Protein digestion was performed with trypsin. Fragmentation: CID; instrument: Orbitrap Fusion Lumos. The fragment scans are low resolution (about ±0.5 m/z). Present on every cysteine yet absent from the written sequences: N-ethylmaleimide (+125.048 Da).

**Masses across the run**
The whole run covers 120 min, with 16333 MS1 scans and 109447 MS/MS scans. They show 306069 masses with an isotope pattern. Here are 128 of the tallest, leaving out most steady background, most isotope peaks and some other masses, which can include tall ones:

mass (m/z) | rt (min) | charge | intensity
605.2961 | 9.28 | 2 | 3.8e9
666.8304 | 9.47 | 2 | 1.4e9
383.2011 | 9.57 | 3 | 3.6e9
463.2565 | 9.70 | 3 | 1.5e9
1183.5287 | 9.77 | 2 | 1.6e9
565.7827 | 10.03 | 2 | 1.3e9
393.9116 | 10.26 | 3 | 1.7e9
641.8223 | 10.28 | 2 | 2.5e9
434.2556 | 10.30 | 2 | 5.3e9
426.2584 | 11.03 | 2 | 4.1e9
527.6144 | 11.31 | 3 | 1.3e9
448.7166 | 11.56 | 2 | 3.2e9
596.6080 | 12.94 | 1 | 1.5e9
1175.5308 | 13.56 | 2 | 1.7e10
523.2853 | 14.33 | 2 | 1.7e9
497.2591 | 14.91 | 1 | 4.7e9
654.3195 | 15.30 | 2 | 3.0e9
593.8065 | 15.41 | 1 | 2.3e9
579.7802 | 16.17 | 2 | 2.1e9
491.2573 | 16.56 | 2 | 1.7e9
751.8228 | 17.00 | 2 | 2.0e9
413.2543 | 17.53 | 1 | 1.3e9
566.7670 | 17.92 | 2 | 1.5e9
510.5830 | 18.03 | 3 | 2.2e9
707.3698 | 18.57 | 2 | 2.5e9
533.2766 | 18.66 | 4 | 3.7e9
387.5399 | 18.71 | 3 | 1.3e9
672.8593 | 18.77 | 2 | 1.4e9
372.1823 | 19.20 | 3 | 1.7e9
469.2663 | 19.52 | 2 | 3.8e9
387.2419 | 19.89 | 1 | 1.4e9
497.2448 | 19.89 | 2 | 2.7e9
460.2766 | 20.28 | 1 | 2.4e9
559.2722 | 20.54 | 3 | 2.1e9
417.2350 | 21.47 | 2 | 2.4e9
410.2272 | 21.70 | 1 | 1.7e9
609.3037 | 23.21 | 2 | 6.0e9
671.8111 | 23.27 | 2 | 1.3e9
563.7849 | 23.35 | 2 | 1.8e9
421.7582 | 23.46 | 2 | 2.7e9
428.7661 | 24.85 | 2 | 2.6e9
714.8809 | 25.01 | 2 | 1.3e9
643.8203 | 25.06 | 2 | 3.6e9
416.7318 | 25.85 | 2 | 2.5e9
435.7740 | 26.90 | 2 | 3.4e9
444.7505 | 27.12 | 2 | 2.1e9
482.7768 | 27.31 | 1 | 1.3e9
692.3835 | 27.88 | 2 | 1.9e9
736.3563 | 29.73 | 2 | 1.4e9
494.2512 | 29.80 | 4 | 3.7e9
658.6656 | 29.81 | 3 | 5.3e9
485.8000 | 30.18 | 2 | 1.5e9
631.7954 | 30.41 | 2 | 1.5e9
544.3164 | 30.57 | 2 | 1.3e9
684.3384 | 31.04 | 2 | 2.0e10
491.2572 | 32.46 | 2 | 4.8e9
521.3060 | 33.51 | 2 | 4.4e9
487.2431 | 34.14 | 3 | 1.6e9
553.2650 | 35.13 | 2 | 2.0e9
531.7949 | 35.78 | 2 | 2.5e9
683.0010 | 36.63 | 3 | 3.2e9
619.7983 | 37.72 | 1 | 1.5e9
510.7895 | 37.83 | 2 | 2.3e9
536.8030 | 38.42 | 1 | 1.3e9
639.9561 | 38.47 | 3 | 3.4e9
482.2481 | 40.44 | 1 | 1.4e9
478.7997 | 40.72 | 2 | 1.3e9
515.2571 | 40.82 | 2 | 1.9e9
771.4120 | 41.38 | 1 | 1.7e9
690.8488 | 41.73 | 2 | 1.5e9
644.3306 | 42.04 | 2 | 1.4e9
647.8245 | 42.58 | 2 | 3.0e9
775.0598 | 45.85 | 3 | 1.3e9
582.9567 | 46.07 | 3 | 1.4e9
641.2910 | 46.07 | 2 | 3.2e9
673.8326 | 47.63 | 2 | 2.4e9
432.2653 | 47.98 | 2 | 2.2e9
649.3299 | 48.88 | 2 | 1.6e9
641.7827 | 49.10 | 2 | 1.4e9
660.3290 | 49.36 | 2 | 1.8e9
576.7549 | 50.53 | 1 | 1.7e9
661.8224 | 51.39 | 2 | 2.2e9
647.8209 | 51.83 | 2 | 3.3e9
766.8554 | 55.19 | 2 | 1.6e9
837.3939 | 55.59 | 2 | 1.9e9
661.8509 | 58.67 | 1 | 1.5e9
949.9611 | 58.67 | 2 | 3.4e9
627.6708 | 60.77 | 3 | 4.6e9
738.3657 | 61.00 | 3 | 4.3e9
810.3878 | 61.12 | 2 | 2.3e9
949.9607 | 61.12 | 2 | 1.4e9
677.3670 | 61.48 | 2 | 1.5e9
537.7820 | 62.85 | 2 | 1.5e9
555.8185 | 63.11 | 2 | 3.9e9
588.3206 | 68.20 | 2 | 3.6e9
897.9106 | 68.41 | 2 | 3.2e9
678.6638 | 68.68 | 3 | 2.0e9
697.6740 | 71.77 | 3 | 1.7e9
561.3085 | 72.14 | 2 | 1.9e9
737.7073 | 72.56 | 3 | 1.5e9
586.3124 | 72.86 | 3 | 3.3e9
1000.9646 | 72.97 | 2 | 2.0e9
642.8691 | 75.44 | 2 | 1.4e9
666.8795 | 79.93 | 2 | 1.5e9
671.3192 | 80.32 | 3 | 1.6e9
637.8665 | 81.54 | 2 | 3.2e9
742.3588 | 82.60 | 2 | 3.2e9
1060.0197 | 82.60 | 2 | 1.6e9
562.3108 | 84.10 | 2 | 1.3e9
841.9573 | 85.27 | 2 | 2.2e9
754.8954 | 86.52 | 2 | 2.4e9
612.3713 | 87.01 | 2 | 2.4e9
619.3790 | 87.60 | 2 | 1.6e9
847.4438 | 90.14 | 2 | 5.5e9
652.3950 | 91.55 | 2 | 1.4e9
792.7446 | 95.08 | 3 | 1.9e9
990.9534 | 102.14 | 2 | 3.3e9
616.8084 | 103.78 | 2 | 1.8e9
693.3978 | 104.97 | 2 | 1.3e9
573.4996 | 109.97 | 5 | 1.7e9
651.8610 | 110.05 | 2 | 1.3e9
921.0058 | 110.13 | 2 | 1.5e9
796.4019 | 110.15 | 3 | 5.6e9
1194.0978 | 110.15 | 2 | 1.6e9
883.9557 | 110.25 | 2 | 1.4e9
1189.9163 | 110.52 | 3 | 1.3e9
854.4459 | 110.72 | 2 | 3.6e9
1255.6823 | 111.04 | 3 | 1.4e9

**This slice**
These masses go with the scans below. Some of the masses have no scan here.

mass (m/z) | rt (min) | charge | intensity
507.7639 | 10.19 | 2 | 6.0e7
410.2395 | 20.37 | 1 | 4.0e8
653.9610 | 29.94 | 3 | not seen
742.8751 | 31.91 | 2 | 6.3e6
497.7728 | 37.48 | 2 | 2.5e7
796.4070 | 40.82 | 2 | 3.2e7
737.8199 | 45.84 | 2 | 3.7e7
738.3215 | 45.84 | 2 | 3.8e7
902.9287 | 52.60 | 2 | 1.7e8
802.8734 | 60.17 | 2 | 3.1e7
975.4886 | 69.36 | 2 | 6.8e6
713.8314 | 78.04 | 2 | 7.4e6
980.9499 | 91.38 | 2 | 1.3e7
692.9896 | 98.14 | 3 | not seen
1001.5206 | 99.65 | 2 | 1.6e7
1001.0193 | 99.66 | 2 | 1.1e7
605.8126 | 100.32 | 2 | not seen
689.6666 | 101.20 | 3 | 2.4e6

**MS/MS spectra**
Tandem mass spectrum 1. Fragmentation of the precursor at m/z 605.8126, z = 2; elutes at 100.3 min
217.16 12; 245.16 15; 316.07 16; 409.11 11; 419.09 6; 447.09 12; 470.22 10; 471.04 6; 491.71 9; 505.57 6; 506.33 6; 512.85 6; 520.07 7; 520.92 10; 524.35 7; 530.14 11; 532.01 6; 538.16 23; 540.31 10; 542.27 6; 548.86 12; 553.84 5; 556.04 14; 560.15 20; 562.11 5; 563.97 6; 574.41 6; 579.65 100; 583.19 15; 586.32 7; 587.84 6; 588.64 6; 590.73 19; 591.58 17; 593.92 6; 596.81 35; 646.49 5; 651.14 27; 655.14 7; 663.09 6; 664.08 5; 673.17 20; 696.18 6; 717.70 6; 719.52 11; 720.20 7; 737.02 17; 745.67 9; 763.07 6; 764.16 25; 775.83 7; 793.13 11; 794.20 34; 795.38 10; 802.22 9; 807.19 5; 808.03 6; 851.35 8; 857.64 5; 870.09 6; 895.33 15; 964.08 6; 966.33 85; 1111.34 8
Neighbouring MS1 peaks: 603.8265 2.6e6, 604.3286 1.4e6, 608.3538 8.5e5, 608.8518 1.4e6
Best candidate: unidentified

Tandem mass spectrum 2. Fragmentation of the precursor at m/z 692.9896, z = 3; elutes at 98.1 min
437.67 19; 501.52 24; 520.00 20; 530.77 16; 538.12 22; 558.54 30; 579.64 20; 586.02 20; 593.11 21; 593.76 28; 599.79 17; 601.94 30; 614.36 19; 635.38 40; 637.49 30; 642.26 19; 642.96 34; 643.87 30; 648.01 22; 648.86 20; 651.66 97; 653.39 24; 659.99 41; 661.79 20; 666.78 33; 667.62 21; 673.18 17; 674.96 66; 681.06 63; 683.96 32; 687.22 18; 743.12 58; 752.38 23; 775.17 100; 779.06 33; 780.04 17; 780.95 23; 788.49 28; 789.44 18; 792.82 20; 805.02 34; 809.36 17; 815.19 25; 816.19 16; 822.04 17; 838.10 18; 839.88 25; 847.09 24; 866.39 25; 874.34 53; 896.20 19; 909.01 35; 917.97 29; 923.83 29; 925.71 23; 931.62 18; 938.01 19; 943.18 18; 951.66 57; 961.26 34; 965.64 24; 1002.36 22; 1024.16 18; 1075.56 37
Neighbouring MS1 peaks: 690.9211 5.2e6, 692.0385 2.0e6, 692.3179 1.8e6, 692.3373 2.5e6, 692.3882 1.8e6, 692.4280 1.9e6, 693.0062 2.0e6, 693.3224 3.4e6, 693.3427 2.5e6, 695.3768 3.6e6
Best candidate: RVMIGWMQNWDSCGIR (99%)
Labelled peaks: 659.99: y5; 775.17: y6; 961.26: y7; 1075.56: y8; 538.12: y8++; 743.12: b6; 874.34: b7; 437.67: b7++; 1002.36: b8; 501.52: b8++; 558.54: b9++; 651.66: b10++; 951.66: b15++

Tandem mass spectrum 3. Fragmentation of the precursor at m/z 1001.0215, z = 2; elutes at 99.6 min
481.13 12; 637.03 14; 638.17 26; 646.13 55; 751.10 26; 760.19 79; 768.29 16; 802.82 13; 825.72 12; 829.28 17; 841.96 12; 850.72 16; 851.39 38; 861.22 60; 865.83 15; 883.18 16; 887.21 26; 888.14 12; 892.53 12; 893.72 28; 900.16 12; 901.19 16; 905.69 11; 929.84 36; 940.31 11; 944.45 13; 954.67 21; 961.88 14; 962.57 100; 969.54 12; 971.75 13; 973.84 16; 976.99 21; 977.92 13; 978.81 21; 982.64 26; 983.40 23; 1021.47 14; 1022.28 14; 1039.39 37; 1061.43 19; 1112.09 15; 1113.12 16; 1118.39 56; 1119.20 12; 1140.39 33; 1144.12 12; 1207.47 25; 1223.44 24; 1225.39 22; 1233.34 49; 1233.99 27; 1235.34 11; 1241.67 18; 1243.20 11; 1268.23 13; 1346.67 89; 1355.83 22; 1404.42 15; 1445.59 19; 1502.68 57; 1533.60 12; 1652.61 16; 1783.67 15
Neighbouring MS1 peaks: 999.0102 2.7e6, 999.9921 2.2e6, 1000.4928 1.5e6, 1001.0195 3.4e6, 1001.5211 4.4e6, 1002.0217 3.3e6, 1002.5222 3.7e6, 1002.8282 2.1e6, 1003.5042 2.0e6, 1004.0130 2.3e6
Best candidate: EANALGVLDGVTTNPSLMAK (99%)
Labelled peaks: 646.13: y6; 760.19: y7; 861.22: y8; 962.57: y9; 1061.43: y10; 1118.39: y11; 1233.34: y12; 1346.67: y13; 1445.59: y14; 1502.68: y15; 768.29: b8; 883.18: b9; 940.31: b10; 1039.39: b11; 1140.39: b12; 1241.67: b13; 1652.61: b17; 1783.67: b18; 481.13: b5-H2O; 637.03: b7-H2O; 638.17: b7-NH3; 751.10: b8-NH3; 1021.47: b11-H2O; 1223.44: b13-H2O; 1119.20: y11 isotope

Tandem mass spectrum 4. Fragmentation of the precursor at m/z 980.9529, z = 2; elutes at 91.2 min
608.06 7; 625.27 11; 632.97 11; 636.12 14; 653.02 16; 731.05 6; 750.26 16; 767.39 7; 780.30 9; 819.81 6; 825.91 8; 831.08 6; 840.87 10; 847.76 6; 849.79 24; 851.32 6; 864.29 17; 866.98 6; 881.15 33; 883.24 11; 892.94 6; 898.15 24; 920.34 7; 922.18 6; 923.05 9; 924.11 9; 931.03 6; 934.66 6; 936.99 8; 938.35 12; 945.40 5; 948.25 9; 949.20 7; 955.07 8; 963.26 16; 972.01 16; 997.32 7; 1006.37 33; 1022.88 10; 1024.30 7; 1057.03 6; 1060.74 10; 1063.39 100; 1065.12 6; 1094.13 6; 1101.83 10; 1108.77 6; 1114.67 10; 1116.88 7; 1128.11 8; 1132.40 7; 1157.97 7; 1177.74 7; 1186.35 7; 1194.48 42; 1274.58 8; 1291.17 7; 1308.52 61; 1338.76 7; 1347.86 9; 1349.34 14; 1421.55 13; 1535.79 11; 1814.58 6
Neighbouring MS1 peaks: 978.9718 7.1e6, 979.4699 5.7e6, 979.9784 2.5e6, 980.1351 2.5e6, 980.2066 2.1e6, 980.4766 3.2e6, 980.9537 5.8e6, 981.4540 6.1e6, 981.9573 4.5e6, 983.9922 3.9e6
Best candidate: VYYNLNMGPEFEEIDK (99%)
Labelled peaks: 780.30: y6; 1006.37: y8; 1063.39: y9; 1194.48: y10; 1308.52: y11; 1421.55: y12; 1535.79: y13; 849.79: y14++; 767.39: b6; 1814.58: b15; 840.87: y14-H2O++; 636.12: b5-NH3; 750.26: b6-NH3; 881.15: b7-NH3; 938.35: b8-NH3; 625.27: a5; 972.01: p-H2O++

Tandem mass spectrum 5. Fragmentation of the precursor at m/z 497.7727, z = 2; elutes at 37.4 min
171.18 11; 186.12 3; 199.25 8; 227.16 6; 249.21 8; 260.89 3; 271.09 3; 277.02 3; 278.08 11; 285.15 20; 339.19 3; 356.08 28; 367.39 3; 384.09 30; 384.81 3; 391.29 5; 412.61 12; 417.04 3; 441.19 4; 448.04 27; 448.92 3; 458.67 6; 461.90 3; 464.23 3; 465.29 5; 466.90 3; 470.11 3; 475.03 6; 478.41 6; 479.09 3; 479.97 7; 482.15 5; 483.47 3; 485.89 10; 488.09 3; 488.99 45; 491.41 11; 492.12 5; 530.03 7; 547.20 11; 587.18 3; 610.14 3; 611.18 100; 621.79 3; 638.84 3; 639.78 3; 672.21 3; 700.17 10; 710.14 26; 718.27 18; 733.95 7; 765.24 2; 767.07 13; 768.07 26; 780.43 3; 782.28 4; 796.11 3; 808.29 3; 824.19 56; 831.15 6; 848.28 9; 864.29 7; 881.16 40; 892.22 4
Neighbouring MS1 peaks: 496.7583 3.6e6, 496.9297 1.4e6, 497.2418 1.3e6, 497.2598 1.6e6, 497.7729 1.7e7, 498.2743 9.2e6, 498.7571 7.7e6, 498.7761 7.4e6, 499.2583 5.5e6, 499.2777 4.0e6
Best candidate: IGNVYGIMK (99%)
Labelled peaks: 278.08: y2; 391.29: y3; 448.04: y4; 611.18: y5; 710.14: y6; 824.19: y7; 412.61: y7++; 881.16: y8; 171.18: b2; 285.15: b3; 384.09: b4; 547.20: b5; 848.28: b8; 864.29: y8-NH3; 530.03: b5-NH3; 587.18: b6-NH3; 700.17: b7-NH3; 356.08: a4 or y6++; 488.99: p-H2O++; 448.92: y4 isotope

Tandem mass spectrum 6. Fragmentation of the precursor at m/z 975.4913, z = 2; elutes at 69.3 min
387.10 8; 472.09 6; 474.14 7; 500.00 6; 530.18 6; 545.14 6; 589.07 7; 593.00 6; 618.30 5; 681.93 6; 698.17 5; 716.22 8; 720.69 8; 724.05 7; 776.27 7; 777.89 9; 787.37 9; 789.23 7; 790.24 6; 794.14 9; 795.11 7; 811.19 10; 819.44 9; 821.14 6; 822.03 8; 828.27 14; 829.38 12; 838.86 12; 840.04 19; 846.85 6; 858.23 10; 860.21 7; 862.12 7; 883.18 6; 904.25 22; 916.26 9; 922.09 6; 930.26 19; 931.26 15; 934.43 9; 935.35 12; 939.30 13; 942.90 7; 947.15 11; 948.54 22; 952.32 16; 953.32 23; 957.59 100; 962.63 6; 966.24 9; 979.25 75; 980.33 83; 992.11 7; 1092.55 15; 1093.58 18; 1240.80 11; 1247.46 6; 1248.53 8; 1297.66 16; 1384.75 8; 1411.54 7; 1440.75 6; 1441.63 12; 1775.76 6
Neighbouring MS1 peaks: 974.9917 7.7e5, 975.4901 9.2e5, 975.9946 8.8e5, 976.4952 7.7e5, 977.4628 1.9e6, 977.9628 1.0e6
Best candidate: MYTLGSGFIPSANHAGGLR as its M+1 isotope (50%); MYTLGSGFIPSAN[Deamidated]HAGGLR (35%)
Labelled peaks for the first candidate: 979.25: y10; 1092.55: y11; 1440.75: y15; 777.89: y16++; 828.27: y17++; 962.63: y10-NH3; 952.32: b9-H2O; 966.24: p-H2O++

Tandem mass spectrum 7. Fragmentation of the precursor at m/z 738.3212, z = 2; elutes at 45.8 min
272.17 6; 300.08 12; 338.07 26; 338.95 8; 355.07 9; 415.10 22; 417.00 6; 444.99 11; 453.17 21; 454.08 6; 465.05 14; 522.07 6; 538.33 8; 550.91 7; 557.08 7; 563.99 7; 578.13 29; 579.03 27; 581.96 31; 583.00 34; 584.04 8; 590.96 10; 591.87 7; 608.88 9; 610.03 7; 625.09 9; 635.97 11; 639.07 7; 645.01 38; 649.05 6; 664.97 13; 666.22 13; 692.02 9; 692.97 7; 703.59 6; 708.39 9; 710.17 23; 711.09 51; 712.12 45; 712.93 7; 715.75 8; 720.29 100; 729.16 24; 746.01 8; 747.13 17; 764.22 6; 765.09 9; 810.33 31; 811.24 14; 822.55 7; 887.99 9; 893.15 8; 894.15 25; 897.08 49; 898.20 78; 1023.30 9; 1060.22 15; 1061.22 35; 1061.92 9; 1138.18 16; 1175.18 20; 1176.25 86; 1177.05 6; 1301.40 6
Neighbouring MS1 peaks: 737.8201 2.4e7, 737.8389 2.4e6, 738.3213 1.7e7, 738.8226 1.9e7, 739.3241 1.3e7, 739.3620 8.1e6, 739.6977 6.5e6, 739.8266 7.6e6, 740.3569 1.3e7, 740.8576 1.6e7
Best candidate: DAIDYSVEEDYR as its M+1 isotope (99%)
Labelled peaks: 338.07: y2; 453.17: y3; 581.96: y4; 711.09: y5; 810.33: y6; 897.08: y7; 1060.22: y8; 1175.18: y9; 645.01: y10++; 300.08: b3; 415.10: b4; 578.13: b5; 664.97: b6; 764.22: b7; 893.15: b8; 563.99: y4-H2O; 272.17: a3; 454.08: y3 isotope; 811.24: y6 isotope

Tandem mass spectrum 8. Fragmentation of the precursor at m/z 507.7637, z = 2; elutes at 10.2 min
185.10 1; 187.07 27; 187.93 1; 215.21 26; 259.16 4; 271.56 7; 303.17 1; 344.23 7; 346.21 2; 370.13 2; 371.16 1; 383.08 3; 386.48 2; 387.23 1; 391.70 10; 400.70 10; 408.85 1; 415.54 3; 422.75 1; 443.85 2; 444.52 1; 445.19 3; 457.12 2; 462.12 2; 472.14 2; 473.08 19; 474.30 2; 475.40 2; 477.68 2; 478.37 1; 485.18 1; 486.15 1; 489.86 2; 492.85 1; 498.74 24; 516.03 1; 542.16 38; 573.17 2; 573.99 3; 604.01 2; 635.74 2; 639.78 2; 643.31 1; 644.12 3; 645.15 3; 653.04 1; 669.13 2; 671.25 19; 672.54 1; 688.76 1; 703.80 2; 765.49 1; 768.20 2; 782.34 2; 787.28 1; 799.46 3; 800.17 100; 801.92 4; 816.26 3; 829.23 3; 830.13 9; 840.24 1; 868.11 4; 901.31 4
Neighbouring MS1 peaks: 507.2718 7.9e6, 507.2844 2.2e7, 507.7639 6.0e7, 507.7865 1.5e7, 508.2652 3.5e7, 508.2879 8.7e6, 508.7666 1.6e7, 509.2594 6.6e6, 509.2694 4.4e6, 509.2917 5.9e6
Best candidate: TIEEPVNGR (99%)
Labelled peaks: 346.21: y3; 542.16: y5; 271.56: y5++; 671.25: y6; 800.17: y7; 400.70: y7++; 457.12: y8++; 215.21: b2; 344.23: b3; 473.08: b4; 782.34: y7-H2O; 391.70: y7-H2O++; 187.07: a2; 498.74: p-H2O++

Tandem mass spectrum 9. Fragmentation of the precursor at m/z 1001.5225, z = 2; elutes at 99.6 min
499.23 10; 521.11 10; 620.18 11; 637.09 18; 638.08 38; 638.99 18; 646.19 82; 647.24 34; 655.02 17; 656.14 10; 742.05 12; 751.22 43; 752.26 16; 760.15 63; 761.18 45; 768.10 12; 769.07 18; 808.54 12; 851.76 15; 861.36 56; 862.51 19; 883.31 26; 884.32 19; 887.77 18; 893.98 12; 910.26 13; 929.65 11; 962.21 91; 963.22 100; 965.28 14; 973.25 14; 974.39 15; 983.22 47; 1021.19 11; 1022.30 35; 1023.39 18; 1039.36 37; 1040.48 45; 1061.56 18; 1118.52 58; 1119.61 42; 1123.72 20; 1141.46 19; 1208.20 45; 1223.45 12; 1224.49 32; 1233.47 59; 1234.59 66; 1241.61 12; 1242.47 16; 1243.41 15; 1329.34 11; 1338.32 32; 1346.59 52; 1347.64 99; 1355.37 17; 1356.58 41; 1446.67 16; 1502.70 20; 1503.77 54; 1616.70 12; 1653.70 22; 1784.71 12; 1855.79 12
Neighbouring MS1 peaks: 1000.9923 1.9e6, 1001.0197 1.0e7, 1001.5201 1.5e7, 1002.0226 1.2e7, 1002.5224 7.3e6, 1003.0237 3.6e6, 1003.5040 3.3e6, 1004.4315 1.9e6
Best candidate: EANALGVLDGVTTNPSLMAK as its M+1 isotope (60%); EAN[Deamidated]ALGVLDGVTTNPSLMAK (35%)
Labelled peaks for the first candidate: 646.19: y6; 760.15: y7; 861.36: y8; 962.21: y9; 1061.56: y10; 1118.52: y11; 1233.47: y12; 1346.59: y13; 1502.70: y15; 808.54: y16++; 499.23: b5; 883.31: b9; 1039.36: b11; 1241.61: b13; 637.09: b7-H2O; 1223.45: b13-H2O; 1224.49: b13-NH3; 647.24: y6 isotope; 862.51: y8 isotope; 884.32: b9 isotope; 1119.61: y11 isotope

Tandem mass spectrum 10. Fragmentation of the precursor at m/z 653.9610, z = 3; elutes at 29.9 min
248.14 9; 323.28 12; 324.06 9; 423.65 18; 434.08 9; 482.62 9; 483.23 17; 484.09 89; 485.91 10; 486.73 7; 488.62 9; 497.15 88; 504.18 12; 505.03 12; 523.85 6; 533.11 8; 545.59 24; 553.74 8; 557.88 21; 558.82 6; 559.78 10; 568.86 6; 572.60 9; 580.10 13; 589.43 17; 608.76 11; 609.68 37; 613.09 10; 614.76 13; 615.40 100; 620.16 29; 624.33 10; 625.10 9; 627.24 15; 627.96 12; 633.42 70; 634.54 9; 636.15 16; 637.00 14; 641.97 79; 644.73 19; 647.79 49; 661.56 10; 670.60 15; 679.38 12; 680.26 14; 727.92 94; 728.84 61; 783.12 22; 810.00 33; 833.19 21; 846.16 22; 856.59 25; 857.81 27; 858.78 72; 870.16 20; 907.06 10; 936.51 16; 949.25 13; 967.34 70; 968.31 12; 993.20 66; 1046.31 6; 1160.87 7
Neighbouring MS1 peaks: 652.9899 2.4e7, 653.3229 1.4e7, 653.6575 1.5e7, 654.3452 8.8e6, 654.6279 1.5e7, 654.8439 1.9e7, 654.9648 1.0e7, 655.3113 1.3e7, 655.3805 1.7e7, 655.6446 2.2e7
Best candidate: YMHHYNFPSYSVGETK (99%)
Labelled peaks: 248.14: y2; 434.08: y4; 533.11: y5; 620.16: y6; 870.16: y8; 967.34: y9; 484.09: y9++; 557.88: y10++; 614.76: y11++; 833.19: y14++; 846.16: b6; 423.65: b6++; 993.20: b7; 497.15: b7++; 545.59: b8++; 589.43: b9++; 670.60: b10++; 856.59: b14++; 580.10: b9-H2O++; 783.12: y7 or b13-H2O++; 647.79: p-H2O+++; 968.31: y9 isotope

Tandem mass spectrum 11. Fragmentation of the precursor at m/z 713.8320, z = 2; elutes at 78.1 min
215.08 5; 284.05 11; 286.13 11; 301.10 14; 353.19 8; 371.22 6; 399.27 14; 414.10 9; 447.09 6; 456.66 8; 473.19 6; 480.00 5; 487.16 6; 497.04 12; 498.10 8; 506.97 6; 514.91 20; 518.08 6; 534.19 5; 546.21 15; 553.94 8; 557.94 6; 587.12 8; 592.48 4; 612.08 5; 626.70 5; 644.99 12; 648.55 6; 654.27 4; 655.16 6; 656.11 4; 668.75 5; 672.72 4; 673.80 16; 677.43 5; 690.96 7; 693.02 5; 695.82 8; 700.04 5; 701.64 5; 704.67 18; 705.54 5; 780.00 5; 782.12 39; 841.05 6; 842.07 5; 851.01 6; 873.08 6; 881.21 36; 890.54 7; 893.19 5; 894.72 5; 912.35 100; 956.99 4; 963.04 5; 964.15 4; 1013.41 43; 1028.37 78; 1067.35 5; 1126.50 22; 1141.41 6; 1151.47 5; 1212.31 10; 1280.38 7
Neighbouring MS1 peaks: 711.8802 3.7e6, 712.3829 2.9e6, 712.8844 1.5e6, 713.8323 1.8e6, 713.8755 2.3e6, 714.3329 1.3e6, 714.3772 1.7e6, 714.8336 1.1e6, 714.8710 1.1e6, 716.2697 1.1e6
Best candidate: VDAIFVCYDEK (99%)
Labelled peaks: 553.94: y4; 782.12: y5; 881.21: y6; 1028.37: y7; 514.91: y7++; 1141.41: y8; 1212.31: y9; 215.08: b2; 286.13: b3; 399.27: b4; 546.21: b5; 644.99: b6; 873.08: b7; 1151.47: b9; 1280.38: b10; 371.22: a4; 704.67: p-H2O++

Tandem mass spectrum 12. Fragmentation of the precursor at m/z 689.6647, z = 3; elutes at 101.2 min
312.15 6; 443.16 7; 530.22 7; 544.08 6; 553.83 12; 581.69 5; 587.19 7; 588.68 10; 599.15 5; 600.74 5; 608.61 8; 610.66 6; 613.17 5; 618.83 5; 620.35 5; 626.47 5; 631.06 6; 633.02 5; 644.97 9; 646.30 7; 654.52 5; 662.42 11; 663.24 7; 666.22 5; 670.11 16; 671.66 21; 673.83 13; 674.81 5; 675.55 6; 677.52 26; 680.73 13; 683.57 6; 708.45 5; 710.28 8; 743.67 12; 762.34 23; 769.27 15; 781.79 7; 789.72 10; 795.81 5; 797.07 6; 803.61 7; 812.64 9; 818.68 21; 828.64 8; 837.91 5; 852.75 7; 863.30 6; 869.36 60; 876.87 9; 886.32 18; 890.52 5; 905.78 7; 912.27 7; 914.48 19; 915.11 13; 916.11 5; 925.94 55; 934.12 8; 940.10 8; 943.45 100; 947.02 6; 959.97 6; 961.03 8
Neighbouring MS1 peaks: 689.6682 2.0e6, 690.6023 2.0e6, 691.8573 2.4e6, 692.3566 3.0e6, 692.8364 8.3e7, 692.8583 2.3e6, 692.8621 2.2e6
Best candidate: DTLTIVTADHSHVFSFGGY (99%)
Labelled peaks: 443.16: y4; 530.22: y5; 677.52: y6; 662.42: y12++; 762.34: y14++; 869.36: y16++; 925.94: y17++; 646.30: b12++; 769.27: b14++; 886.32: b16++; 915.11: b17++; 943.45: b18++; 312.15: b3-H2O

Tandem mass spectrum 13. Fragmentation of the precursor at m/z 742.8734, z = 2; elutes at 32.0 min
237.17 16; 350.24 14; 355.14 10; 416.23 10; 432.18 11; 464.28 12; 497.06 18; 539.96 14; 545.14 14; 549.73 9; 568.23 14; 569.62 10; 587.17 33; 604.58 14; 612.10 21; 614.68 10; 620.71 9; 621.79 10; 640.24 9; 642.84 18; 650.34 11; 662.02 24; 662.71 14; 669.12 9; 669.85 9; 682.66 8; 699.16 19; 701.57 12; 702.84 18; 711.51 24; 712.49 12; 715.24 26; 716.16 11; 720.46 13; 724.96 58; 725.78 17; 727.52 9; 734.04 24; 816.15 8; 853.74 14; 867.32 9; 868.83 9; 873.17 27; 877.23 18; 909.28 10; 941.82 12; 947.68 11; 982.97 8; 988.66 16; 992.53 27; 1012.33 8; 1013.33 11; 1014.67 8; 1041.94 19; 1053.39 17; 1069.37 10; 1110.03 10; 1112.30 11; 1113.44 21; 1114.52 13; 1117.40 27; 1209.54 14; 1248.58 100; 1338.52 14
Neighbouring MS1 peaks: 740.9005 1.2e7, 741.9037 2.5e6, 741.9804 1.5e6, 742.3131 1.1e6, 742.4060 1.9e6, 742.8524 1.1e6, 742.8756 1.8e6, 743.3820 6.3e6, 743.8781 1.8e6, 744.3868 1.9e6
Best candidate: HVMEN[Deamidated]GTVALGVEK (99%)
Labelled peaks: 432.18: y4; 545.14: y5; 715.24: y7; 873.17: y9; 1117.40: y11; 1248.58: y12; 237.17: b2; 497.06: b4; 612.10: b5; 669.12: b6; 1053.39: b10; 1209.54: b12; 1338.52: b13; 734.04: p-H2O++; 716.16: y7 isotope

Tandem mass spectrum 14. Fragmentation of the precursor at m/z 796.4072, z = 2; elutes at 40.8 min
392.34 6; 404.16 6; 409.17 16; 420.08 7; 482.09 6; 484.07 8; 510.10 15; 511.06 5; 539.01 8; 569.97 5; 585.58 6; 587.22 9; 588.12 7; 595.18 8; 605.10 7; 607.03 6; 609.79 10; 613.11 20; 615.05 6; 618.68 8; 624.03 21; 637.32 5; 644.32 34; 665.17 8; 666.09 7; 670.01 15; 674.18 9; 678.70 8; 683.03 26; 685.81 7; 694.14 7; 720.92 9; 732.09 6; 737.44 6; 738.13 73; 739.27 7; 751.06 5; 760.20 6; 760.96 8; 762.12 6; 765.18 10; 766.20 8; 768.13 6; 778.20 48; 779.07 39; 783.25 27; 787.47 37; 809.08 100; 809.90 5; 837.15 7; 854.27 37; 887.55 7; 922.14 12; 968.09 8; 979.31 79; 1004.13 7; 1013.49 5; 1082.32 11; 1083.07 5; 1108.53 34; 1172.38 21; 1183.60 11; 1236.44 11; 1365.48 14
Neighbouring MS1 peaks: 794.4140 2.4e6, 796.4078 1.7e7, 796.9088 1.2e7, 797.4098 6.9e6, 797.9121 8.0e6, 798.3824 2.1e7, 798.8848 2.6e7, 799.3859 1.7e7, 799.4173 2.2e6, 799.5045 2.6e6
Best candidate: IIEQEGLANNTSFR (99%)
Labelled peaks: 409.17: y3; 510.10: y4; 624.03: y5; 738.13: y6; 809.08: y7; 979.31: y9; 1108.53: y10; 1236.44: y11; 618.68: y11++; 1365.48: y12; 683.03: y12++; 484.07: b4; 613.11: b5; 783.25: b7; 854.27: b8; 1082.32: b10; 607.03: y5-NH3; 609.79: y11-H2O++; 674.18: y12-H2O++; 595.18: b5-H2O; 765.18: b7-H2O; 787.47: p-H2O++; 511.06: y4 isotope; 739.27: y6 isotope; 809.90: y7 isotope

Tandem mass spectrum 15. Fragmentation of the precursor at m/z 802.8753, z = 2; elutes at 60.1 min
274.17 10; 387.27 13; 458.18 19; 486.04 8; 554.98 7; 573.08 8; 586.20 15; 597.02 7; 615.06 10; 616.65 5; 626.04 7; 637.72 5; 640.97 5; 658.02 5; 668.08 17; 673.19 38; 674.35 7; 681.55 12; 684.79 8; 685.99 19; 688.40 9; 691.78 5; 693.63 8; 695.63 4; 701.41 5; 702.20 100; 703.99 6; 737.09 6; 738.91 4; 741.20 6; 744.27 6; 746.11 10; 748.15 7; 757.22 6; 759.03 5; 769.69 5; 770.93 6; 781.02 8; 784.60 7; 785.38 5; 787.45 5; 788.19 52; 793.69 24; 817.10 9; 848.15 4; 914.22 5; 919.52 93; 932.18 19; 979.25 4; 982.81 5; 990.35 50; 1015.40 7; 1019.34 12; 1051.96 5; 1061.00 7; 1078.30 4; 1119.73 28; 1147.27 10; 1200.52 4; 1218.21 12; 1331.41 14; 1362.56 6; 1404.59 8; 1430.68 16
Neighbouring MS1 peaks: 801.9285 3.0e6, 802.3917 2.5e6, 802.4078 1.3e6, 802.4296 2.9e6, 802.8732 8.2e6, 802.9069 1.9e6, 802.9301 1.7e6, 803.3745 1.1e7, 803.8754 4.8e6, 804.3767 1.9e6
Best candidate: LSGCEAMDSQALVR (99%)
Labelled peaks: 274.17: y2; 387.27: y3; 458.18: y4; 586.20: y5; 673.19: y6; 788.19: y7; 919.52: y8; 990.35: y9; 1404.59: y12; 746.11: y13++; 486.04: b4; 615.06: b5; 685.99: b6; 817.10: b7; 932.18: b8; 1019.34: b9; 1147.27: b10; 1218.21: b11; 1331.41: b12; 1430.68: b13; 597.02: b5-H2O; 668.08: b6-H2O; 914.22: b8-H2O; 658.02: a6; 793.69: p-H2O++

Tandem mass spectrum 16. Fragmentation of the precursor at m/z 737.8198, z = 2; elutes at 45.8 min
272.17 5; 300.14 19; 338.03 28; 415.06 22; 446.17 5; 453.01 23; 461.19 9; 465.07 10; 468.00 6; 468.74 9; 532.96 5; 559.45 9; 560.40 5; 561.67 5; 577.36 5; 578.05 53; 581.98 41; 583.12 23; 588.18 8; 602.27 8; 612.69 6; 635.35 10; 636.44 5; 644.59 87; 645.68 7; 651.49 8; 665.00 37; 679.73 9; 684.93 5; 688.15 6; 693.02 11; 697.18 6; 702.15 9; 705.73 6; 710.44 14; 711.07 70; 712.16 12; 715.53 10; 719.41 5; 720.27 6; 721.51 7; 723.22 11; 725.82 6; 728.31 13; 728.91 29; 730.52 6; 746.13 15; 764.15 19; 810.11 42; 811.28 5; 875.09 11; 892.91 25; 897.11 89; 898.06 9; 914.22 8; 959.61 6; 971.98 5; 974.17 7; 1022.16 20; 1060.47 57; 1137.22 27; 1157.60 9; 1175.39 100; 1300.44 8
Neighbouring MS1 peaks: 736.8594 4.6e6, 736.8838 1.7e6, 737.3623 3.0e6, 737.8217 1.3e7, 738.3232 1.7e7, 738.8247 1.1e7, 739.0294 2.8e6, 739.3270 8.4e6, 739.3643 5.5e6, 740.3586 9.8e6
Best candidate: DAIDYSVEEDYR (99%)
Labelled peaks: 338.03: y2; 453.01: y3; 581.98: y4; 711.07: y5; 810.11: y6; 897.11: y7; 1060.47: y8; 1175.39: y9; 588.18: y9++; 644.59: y10++; 300.14: b3; 415.06: b4; 578.05: b5; 665.00: b6; 764.15: b7; 1022.16: b9; 1137.22: b10; 1300.44: b11; 693.02: y5-H2O; 746.13: b7-H2O; 875.09: b8-H2O; 728.91: p-H2O++; 712.16: y5 isotope; 811.28: y6 isotope; 898.06: y7 isotope

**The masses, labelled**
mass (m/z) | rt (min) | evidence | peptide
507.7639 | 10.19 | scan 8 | TIEEPVNGR
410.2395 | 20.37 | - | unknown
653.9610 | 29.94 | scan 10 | YMHHYNFPSYSVGETK
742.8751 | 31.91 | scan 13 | HVMEN[Deamidated]GTVALGVEK
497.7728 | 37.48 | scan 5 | IGNVYGIMK
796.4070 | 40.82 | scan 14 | IIEQEGLANNTSFR
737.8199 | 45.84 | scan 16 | DAIDYSVEEDYR
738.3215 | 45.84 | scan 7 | DAIDYSVEEDYR as its M+1 isotope
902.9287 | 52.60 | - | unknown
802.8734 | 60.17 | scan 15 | LSGCEAMDSQALVR
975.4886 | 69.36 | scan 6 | MYTLGSGFIPSANHAGGLR as its M+1 isotope (uncertain)
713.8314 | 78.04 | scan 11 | VDAIFVCYDEK
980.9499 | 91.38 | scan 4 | VYYNLNMGPEFEEIDK
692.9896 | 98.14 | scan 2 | RVMIGWMQNWDSCGIR
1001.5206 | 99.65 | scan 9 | EANALGVLDGVTTNPSLMAK as its M+1 isotope (uncertain)
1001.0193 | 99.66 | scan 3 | EANALGVLDGVTTNPSLMAK
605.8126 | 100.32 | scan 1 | unknown
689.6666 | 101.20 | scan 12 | DTLTIVTADHSHVFSFGGY